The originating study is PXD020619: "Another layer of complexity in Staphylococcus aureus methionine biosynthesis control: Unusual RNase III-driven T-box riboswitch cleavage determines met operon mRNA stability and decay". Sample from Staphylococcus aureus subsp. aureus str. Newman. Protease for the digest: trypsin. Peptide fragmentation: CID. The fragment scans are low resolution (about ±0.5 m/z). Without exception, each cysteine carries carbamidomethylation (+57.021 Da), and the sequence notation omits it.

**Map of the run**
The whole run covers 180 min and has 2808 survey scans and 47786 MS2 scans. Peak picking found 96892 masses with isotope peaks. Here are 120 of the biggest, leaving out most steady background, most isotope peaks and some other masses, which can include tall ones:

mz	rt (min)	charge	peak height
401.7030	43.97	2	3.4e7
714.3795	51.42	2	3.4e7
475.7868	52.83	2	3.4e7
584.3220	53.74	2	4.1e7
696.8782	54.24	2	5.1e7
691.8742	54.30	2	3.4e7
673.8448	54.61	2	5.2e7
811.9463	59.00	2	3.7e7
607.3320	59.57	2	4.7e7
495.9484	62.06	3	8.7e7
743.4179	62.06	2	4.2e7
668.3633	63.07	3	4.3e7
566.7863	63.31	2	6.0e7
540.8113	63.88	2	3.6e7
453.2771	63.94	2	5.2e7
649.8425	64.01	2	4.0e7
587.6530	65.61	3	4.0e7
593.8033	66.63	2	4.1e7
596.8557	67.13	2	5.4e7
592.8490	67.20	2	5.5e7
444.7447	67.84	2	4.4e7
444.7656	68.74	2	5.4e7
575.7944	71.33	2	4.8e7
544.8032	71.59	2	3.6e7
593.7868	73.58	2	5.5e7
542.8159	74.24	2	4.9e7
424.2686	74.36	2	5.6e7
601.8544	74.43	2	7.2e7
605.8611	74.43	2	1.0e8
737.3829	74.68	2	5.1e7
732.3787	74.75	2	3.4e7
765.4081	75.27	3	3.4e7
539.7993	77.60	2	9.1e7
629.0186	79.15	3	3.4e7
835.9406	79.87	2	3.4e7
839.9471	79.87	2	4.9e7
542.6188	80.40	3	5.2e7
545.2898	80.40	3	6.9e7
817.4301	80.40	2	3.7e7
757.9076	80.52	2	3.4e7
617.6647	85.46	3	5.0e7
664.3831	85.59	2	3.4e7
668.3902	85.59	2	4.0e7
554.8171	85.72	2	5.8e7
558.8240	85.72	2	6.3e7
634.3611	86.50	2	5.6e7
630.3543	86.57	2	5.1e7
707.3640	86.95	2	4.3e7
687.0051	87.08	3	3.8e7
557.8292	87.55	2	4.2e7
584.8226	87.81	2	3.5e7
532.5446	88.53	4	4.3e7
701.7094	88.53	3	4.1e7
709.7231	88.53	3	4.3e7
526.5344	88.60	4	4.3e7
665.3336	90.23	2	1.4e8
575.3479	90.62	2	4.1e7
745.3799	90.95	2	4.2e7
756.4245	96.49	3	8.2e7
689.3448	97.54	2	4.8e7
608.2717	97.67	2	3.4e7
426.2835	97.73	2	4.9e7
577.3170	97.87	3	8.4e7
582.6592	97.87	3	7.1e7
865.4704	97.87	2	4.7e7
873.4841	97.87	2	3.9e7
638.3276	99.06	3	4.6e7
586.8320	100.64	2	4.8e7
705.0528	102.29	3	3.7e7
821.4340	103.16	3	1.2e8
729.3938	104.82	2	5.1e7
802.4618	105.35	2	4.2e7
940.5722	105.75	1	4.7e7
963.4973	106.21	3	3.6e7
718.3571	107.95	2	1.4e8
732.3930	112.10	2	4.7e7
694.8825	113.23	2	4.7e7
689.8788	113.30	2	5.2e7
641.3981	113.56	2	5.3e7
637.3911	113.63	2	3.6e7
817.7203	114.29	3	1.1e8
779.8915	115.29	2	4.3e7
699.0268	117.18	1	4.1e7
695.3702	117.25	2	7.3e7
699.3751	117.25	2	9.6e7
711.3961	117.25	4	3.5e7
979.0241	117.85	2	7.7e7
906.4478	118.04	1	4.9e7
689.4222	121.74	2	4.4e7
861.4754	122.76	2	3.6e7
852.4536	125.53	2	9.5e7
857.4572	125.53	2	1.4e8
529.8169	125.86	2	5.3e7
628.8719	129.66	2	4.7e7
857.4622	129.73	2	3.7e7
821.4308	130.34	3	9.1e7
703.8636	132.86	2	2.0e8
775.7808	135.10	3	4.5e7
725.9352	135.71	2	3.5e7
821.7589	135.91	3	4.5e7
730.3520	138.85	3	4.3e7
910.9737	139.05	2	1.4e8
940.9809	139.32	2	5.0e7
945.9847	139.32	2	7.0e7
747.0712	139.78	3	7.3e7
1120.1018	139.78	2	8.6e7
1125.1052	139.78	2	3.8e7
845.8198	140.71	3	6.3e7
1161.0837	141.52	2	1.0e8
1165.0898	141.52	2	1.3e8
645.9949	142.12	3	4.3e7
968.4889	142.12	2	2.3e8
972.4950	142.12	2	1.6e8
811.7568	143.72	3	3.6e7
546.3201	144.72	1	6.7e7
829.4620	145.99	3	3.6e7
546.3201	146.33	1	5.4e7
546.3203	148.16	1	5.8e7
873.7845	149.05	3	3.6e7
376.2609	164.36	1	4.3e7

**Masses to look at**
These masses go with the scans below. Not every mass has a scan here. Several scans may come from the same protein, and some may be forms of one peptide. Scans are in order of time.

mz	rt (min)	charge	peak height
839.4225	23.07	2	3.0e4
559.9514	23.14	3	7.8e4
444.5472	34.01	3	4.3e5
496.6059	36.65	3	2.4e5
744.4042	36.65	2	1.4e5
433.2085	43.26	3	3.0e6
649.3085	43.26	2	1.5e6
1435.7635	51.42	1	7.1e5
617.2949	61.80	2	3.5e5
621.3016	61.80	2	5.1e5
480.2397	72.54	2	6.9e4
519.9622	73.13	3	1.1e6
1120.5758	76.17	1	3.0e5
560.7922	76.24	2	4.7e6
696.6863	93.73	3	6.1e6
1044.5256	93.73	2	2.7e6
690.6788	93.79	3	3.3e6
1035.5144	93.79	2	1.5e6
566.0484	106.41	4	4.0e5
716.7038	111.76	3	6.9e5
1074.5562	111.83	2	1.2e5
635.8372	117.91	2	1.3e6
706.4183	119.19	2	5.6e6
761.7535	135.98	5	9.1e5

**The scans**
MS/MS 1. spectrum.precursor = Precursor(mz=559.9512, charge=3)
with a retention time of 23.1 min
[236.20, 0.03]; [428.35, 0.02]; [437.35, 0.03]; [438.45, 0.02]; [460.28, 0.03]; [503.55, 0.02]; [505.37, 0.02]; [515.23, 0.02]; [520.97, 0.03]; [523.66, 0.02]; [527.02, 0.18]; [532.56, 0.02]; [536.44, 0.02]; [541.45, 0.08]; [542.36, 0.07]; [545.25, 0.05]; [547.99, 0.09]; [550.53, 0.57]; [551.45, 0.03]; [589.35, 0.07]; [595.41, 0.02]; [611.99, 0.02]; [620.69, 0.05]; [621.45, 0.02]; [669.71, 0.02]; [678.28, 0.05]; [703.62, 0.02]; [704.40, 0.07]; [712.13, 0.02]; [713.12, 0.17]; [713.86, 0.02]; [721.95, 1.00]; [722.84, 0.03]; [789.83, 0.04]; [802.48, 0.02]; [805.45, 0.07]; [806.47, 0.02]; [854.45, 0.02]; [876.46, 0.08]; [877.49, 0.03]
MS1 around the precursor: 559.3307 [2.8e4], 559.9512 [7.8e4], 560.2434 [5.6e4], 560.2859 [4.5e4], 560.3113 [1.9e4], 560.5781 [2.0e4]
Best candidate: VK[Label:13C(6)15N(2)]SDNNK[Label:13C(6)15N(2)]ATDEFQR[Label:13C(6)15N(4)]
Posterior probability: 0.99
Fragment assignments:
236.20 b2
428.35 b8-H2O(2+)
437.35 b8(2+)
460.28 y3
527.02 y13(3+)
536.44 b10-H2O(2+)
545.25 b10(2+)
589.35 y4
678.28 y11(2+)
704.40 y5
713.12 y12-H2O(2+)
721.95 y12(2+)
802.48 b7
805.45 y6
806.47 y6 13C
876.46 y7
877.49 y7 13C

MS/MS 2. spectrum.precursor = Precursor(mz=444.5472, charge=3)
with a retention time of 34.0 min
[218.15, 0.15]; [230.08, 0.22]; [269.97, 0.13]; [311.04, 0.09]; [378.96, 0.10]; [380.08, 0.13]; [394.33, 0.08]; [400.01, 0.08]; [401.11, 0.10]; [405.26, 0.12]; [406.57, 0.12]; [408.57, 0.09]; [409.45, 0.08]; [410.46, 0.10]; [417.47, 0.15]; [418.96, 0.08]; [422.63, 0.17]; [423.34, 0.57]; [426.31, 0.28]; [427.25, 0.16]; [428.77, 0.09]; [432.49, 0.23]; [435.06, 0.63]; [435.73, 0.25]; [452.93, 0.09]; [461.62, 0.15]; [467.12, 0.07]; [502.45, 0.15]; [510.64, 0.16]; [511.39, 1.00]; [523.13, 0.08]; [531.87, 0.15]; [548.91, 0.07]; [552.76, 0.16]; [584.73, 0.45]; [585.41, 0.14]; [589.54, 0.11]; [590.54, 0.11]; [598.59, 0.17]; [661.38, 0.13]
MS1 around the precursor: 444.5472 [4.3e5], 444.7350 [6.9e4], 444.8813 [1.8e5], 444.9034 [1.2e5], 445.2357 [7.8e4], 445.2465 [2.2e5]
Best candidate: YM[Oxidation]VIR[Label:13C(6)15N(4)]EDEDK[Label:13C(6)15N(2)]
Posterior probability: 0.99
Fragment assignments:
269.97 y2
311.04 b2
405.26 y6(2+)
467.12 b7(2+)
511.39 y8(2+)
531.87 b8(2+)
584.73 y9(2+)
589.54 b9(2+)

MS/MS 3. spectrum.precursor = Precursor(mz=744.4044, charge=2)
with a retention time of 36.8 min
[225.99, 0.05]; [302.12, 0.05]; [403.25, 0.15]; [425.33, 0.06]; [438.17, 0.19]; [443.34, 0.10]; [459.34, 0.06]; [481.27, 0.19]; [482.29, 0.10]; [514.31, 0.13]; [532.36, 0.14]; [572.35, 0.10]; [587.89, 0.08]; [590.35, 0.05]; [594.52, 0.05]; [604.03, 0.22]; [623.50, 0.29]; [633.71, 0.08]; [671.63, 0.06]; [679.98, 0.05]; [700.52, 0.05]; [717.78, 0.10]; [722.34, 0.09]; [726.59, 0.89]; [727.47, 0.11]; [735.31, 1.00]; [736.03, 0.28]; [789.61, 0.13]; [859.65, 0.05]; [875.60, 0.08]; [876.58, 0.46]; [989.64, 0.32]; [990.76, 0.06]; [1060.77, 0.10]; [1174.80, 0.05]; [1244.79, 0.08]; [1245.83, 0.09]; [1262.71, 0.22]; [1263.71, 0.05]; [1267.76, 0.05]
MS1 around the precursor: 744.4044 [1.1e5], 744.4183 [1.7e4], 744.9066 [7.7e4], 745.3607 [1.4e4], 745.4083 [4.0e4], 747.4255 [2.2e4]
Best candidate: EIANAISTNK[Label:13C(6)15N(2)]PDAK[Label:13C(6)15N(2)]
Posterior probability: 0.99
Fragment assignments:
438.17 y4
481.27 b5-H2O
587.89 y11(2+)
594.52 b6-H2O
623.50 y12(2+)
679.98 y13(2+)
735.31 precursor-H2O(2+)
789.61 y7
859.65 y8-NH3
876.58 y8
989.64 y9
990.76 y9 13C
1060.77 y10
1174.80 y11
1244.79 b12-H2O
1245.83 y12
1262.71 b12
1263.71 b12 13C

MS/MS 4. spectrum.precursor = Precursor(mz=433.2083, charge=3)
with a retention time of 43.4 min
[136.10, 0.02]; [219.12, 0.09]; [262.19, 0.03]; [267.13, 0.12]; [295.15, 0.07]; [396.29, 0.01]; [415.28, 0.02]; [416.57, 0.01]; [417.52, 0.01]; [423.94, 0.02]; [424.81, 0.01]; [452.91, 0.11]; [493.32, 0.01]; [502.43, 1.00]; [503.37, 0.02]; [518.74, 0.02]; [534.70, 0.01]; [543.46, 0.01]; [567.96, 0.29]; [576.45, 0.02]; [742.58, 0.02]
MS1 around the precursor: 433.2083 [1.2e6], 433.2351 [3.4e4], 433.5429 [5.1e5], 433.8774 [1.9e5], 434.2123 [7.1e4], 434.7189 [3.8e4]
Best candidate: YMVIREDEDK
Posterior probability: 0.99
Fragment assignments:
262.19 y2
267.13 a2
295.15 b2
452.91 y7(2+)
502.43 y8(2+)
567.96 y9(2+)

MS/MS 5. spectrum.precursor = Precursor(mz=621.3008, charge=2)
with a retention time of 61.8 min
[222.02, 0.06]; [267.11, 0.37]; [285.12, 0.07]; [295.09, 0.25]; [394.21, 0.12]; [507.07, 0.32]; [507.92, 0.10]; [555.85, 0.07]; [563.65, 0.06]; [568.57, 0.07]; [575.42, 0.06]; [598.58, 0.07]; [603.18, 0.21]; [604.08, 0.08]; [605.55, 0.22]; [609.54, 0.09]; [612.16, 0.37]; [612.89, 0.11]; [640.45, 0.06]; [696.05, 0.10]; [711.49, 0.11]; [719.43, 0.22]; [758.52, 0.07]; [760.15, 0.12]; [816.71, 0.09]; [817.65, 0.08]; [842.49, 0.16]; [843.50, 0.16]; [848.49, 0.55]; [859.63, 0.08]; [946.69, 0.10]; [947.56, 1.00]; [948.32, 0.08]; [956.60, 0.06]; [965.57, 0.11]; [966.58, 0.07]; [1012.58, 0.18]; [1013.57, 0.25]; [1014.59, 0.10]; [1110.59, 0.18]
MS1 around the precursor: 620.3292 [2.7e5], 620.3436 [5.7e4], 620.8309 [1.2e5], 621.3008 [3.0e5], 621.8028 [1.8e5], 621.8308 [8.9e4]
Best candidate: MYVENSYLSK[Label:13C(6)15N(2)]
Posterior probability: 0.99
Fragment assignments:
267.11 a2
295.09 b2
394.21 b3
555.85 y9(2+)
605.55 y5
612.16 precursor-H2O(2+)
719.43 y6
848.49 y7
947.56 y8
1110.59 y9

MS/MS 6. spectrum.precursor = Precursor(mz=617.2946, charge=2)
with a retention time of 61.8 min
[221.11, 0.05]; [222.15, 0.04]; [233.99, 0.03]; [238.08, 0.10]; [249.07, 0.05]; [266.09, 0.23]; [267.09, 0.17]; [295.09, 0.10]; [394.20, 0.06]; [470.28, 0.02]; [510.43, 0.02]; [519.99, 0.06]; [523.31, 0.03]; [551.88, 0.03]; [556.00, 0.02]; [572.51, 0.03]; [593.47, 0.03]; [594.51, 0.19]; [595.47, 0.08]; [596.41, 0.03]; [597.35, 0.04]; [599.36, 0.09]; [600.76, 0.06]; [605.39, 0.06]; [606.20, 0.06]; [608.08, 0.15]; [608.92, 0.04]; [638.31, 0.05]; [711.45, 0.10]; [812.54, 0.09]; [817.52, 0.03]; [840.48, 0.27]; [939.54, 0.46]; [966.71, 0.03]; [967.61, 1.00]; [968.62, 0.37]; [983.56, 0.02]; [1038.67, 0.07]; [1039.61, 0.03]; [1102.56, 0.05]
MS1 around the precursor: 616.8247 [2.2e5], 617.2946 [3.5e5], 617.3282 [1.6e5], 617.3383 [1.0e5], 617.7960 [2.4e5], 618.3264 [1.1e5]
Compared with scan 5, this peptide measures about 8.01 Da lighter. Recurring here: that scan's b2 and b3. Moved by the same mass: scan 5's y5 to 597.35, y6 to 711.45, y7 to 840.48, y8 to 939.54, y9 to 1102.56.
Best candidate: MYVENSYLSK
Posterior probability: 0.99
Fragment assignments:
295.09 b2
394.20 b3
470.28 y8(2+)
510.43 y4
523.31 b4
551.88 y9(2+)
597.35 y5
608.08 precursor-H2O(2+)
711.45 y6
840.48 y7
939.54 y8
983.56 b8-NH3
1102.56 y9

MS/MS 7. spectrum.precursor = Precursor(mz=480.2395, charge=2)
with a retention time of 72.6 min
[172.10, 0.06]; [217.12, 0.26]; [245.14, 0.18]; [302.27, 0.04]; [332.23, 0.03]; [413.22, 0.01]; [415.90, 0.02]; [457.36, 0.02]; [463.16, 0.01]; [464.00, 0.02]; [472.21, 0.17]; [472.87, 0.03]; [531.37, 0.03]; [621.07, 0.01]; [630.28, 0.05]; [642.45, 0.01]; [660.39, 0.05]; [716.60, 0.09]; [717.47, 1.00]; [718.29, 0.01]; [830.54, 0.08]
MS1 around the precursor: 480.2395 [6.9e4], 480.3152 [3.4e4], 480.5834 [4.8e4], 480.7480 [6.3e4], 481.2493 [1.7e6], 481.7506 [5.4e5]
Best candidate: ELWDNFK[Label:13C(6)15N(2)]
Posterior probability: 0.99
Fragment assignments:
302.27 y2
472.21 precursor-NH3(2+)
531.37 y4
630.28 a5
717.47 y5
718.29 y5 13C
830.54 y6

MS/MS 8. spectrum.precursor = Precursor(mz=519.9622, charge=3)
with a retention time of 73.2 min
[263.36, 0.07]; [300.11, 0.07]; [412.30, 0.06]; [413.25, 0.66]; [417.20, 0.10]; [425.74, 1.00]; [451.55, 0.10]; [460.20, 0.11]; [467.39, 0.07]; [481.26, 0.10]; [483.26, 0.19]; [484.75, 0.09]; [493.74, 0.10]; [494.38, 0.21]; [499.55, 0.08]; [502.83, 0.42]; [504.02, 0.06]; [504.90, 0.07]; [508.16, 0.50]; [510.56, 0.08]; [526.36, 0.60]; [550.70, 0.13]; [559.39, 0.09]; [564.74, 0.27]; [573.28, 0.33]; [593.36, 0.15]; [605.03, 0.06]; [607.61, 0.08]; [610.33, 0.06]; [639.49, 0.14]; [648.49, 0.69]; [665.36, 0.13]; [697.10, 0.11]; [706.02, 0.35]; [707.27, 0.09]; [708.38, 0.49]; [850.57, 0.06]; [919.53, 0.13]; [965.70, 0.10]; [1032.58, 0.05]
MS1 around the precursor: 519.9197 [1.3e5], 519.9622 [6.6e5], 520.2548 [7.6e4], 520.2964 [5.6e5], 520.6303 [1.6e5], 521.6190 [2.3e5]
Best candidate: unknown

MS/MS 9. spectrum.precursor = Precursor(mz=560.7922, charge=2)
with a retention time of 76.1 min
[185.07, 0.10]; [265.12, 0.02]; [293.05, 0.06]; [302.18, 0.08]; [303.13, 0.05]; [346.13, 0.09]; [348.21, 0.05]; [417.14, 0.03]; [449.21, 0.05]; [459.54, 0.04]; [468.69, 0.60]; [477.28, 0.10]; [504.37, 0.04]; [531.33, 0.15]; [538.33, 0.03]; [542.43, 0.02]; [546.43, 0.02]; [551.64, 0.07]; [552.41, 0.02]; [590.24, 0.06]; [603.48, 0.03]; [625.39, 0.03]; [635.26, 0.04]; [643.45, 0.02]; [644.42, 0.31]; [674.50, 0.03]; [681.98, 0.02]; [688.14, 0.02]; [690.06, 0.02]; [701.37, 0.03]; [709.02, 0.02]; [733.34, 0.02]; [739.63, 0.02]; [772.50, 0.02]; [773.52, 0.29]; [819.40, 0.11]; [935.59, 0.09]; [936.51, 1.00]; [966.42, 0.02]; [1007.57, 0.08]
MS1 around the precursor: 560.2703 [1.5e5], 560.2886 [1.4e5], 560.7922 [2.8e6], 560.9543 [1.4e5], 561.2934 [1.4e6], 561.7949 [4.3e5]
Best candidate: LAYEINDFK[Label:13C(6)15N(2)]
Posterior probability: 0.99
Fragment assignments:
185.07 b2
302.18 y2
348.21 b3
417.14 y3
449.21 a4
468.69 y7(2+)
477.28 b4
504.37 y8(2+)
531.33 y4
590.24 b5
644.42 y5
773.52 y6
819.40 b7
936.51 y7
966.42 b8
1007.57 y8

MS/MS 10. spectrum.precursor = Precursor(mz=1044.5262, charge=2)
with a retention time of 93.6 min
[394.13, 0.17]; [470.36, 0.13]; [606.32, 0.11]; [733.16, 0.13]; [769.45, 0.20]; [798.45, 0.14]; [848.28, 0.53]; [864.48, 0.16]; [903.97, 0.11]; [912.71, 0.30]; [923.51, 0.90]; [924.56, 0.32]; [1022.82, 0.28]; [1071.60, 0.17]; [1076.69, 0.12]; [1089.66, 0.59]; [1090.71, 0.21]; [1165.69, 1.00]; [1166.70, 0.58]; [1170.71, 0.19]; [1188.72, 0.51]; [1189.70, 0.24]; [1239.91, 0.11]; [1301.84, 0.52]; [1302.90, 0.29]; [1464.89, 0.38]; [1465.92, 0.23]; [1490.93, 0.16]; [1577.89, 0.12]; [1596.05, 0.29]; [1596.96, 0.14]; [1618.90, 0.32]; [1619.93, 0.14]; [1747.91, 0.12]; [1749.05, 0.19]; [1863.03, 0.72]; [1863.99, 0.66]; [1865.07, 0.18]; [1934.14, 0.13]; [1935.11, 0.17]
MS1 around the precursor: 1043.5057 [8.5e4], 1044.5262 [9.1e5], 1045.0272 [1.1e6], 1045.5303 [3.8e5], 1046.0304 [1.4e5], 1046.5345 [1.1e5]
Best candidate: TYEVMYIVR[Label:13C(6)15N(4)]PNIEEDAK[Label:13C(6)15N(2)]
Posterior probability: 0.99
Fragment assignments:
394.13 b3
470.36 y4
606.32 b5-H2O
733.16 y12(2+)
769.45 b6-H2O
798.45 y13(2+)
848.28 y14(2+)
912.71 y15(2+)
923.51 y8
924.56 y8 13C
1071.60 y9-H2O
1089.66 y9
1090.71 y9 13C
1165.69 b9
1166.70 b9 13C
1170.71 y10-H2O
1188.72 y10
1189.70 y10 13C
1301.84 y11
1302.90 y11 13C
1464.89 y12
1465.92 y12 13C
1577.89 y13-H2O
1596.05 y13
1596.96 y13 13C
1618.90 b13
1619.93 b13 13C
1747.91 b14
1863.03 b15
1863.99 b15 13C
1934.14 b16
1935.11 b16 13C

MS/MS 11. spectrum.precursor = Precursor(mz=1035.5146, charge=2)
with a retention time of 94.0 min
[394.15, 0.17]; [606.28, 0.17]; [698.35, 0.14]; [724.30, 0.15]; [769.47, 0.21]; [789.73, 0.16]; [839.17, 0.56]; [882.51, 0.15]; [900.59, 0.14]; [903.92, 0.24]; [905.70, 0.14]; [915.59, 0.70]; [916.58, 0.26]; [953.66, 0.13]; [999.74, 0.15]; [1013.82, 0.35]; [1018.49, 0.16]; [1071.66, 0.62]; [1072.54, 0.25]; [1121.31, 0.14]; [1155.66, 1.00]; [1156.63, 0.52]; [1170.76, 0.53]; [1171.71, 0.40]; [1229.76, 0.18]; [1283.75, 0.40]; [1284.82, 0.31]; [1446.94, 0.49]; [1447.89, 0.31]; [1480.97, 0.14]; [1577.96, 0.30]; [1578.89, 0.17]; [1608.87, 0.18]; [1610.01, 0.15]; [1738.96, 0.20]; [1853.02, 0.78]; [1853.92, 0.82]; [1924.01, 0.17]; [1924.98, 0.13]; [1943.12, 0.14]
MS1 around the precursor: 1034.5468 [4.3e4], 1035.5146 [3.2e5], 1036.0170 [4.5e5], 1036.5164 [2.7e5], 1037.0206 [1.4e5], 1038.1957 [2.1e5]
Relative to scan 10, this peptide measures about 18.02 Da lighter. Recurring here: that scan's b3. Moved by the same mass, divided by the ion's charge: that scan's y9 to 1071.66, y10 to 1170.76, y11 to 1283.75, y12 to 1446.94, y12(2+) to 724.30.
Best candidate: TYEVMYIVRPNIEEDAK
Posterior probability: 0.99
Fragment assignments:
394.15 b3
606.28 b5-H2O
724.30 y12(2+)
769.47 b6-H2O
789.73 y13(2+)
839.17 y14(2+)
882.51 b7-H2O
900.59 b7
903.92 y15(2+)
915.59 y8
916.58 y8 13C
953.66 b16-H2O(2+)
999.74 b8
1071.66 y9
1072.54 y9 13C
1155.66 b9
1156.63 b9 13C
1170.76 y10
1171.71 y10 13C
1283.75 y11
1284.82 y11 13C
1446.94 y12
1447.89 y12 13C
1577.96 y13
1578.89 y13 13C
1608.87 b13
1610.01 b13 13C
1853.02 b15
1853.92 b15 13C
1924.01 b16
1924.98 b16 13C

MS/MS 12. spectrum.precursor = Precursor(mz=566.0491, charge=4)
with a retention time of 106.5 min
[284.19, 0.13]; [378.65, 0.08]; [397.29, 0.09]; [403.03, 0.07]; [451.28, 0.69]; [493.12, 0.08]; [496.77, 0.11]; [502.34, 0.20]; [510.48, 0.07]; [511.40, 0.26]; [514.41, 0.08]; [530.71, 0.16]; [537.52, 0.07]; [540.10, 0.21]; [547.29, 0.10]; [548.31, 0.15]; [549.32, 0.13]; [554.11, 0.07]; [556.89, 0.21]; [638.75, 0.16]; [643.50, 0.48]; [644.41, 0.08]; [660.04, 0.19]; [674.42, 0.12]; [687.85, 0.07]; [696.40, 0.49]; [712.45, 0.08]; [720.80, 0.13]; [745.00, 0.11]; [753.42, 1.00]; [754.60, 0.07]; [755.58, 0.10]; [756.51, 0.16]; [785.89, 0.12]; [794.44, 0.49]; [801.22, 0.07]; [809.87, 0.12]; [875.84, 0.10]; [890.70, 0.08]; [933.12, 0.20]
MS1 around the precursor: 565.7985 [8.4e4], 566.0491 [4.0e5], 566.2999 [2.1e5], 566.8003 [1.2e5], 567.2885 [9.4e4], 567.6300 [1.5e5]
Best candidate: R[Label:13C(6)15N(4)]LAYEINDFK[Label:13C(6)15N(2)]DGFYNIVR[Label:13C(6)15N(4)]
Posterior probability: 0.99
Fragment assignments:
284.19 y2
397.29 y3
511.40 y4
514.41 b4
643.50 b5
644.41 b5 13C
674.42 y5
696.40 y11(2+)
720.80 b12(2+)
753.42 y12(2+)
756.51 b6
794.44 b13(2+)
801.22 y13-H2O(2+)
809.87 y13(2+)
933.12 b15(2+)

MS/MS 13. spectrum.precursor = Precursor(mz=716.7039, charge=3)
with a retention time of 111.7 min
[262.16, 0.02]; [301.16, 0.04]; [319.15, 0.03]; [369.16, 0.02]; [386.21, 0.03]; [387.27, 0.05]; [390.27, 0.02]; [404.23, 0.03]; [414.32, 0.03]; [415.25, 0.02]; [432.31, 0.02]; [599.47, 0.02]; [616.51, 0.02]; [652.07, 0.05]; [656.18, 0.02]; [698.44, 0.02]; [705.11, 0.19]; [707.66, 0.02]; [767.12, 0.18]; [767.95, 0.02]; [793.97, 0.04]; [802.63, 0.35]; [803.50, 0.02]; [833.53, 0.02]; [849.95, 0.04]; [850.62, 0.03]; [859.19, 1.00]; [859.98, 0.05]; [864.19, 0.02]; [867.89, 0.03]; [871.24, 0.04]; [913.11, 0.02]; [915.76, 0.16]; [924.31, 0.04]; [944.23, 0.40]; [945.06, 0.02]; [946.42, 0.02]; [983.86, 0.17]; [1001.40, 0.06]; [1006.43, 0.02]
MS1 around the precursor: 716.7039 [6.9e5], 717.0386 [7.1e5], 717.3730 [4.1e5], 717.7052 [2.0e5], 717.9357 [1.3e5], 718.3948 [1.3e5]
Best candidate: FNGILATEGAEVLEAKDWGK
Posterior probability: 0.99
Fragment assignments:
262.16 b2
301.16 b3-H2O
319.15 b3
390.27 y3
404.23 a4
414.32 b4-H2O
432.31 b4
652.07 y12(2+)
767.12 y14(2+)
802.63 y15(2+)
849.95 y16-H2O(2+)
859.19 y16(2+)
915.76 y17(2+)
944.23 y18(2+)

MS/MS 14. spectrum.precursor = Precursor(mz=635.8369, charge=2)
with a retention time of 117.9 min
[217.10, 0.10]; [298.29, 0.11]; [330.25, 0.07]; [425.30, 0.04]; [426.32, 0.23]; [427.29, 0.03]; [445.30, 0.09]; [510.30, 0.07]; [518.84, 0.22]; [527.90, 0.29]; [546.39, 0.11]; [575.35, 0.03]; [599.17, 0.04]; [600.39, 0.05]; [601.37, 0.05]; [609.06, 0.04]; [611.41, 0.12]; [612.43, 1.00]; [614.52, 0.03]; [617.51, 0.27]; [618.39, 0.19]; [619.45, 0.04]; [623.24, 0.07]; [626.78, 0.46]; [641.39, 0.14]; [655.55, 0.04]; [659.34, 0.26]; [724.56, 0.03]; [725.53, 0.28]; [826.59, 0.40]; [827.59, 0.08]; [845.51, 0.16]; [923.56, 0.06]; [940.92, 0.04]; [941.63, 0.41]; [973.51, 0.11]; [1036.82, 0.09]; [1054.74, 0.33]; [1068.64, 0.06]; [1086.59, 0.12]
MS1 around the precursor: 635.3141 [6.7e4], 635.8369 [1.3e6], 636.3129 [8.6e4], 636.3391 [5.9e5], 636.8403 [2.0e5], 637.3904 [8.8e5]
Best candidate: SELDTLWQLR[Label:13C(6)15N(4)]
Posterior probability: 0.99
Fragment assignments:
217.10 b2
298.29 y2
330.25 b3
426.32 y3
445.30 b4
518.84 y8-H2O(2+)
527.90 y8(2+)
546.39 b5
612.43 y4
626.78 precursor-H2O(2+)
641.39 b6-H2O
659.34 b6
725.53 y5
826.59 y6
827.59 y6 13C
845.51 b7
923.56 y7-H2O
941.63 y7
973.51 b8
1054.74 y8
1068.64 b9-H2O
1086.59 b9

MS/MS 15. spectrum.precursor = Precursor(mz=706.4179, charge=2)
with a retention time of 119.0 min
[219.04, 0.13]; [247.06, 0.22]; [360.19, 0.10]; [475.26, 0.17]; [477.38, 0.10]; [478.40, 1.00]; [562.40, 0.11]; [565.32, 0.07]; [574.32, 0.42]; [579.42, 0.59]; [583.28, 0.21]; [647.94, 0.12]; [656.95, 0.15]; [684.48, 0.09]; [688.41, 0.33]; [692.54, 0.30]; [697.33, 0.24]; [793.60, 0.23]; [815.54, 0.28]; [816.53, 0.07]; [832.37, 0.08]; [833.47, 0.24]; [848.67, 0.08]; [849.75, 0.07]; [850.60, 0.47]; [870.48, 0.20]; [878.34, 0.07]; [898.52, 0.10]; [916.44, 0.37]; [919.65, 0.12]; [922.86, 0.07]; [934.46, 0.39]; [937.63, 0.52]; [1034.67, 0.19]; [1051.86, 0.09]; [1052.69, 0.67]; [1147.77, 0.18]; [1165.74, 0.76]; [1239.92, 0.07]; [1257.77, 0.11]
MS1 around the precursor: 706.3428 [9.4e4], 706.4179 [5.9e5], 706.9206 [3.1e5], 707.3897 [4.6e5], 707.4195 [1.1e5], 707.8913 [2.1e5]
Best candidate: VFLDSGTLTPLLK[Label:13C(6)15N(2)]
Posterior probability: 0.99
Fragment assignments:
219.04 a2
247.06 b2
360.19 b3
475.26 b4
478.40 y4
562.40 b5 or y5-NH3
579.42 y5
583.28 y11(2+)
647.94 y12-H2O(2+)
656.95 y12(2+)
692.54 y6
697.33 precursor-H2O(2+)
793.60 y7
815.54 b8-H2O
816.53 b8-H2O 13C
833.47 b8
850.60 y8
916.44 b9-H2O
919.65 y9-H2O
934.46 b9
937.63 y9
1034.67 y10-H2O
1052.69 y10
1147.77 y11-H2O
1165.74 y11
1239.92 b12-H2O
1257.77 b12

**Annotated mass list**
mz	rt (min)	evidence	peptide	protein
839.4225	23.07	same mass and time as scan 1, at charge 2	VK[Label:13C(6)15N(2)]SDNNK[Label:13C(6)15N(2)]ATDEFQR[Label:13C(6)15N(4)]	rpsF
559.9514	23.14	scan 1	VK[Label:13C(6)15N(2)]SDNNK[Label:13C(6)15N(2)]ATDEFQR[Label:13C(6)15N(4)]	rpsF
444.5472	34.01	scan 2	YM[Oxidation]VIR[Label:13C(6)15N(4)]EDEDK[Label:13C(6)15N(2)]	rpsF
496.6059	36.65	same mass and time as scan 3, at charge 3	EIANAISTNK[Label:13C(6)15N(2)]PDAK[Label:13C(6)15N(2)]	rho
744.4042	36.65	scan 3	EIANAISTNK[Label:13C(6)15N(2)]PDAK[Label:13C(6)15N(2)]	rho
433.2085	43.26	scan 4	YMVIREDEDK	rpsF
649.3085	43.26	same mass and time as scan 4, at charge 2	YMVIREDEDK	rpsF
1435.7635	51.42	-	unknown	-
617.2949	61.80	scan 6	MYVENSYLSK	sarZ
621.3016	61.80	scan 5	MYVENSYLSK[Label:13C(6)15N(2)]	sarZ
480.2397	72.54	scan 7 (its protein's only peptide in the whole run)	ELWDNFK[Label:13C(6)15N(2)]	Phage protein (A0A2I7Y986) (rests on one peptide)
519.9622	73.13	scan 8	unknown	-
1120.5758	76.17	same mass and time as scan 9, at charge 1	LAYEINDFK[Label:13C(6)15N(2)]	rpsF
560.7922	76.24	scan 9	LAYEINDFK[Label:13C(6)15N(2)]	rpsF
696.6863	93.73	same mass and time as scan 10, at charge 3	TYEVMYIVR[Label:13C(6)15N(4)]PNIEEDAK[Label:13C(6)15N(2)]	rpsF
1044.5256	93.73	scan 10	TYEVMYIVR[Label:13C(6)15N(4)]PNIEEDAK[Label:13C(6)15N(2)]	rpsF
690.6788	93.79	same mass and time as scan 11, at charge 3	TYEVMYIVRPNIEEDAK	rpsF
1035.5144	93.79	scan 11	TYEVMYIVRPNIEEDAK	rpsF
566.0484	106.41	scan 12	R[Label:13C(6)15N(4)]LAYEINDFK[Label:13C(6)15N(2)]DGFYNIVR[Label:13C(6)15N(4)]	rpsF
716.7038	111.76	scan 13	FNGILATEGAEVLEAKDWGK	rpsF
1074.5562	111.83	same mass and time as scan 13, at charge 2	FNGILATEGAEVLEAKDWGK	rpsF
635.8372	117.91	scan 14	SELDTLWQLR[Label:13C(6)15N(4)]	rho
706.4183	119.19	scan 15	VFLDSGTLTPLLK[Label:13C(6)15N(2)]	sarZ
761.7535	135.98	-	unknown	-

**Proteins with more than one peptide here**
- Scans 1, 2, 4, 9, 10, 11, 12 and 13: 6 peptides of Small ribosomal subunit protein bS6 (rpsF, A6QE47). These scans cover residues 3-19, 26-45, 47-78 and 89-98 of its 98 residues.
- Scans 3 and 14: 2 peptides of Transcription termination factor Rho (rho, A0A0H3KHZ8). These scans cover residues 198-211 and 384-393 of its 438 residues.
- Scans 5, 6 and 15: 2 peptides of HTH-type transcriptional regulator SarZ (sarZ, Q99RP3). These scans cover residues 1-10 and 62-74 of its 148 residues.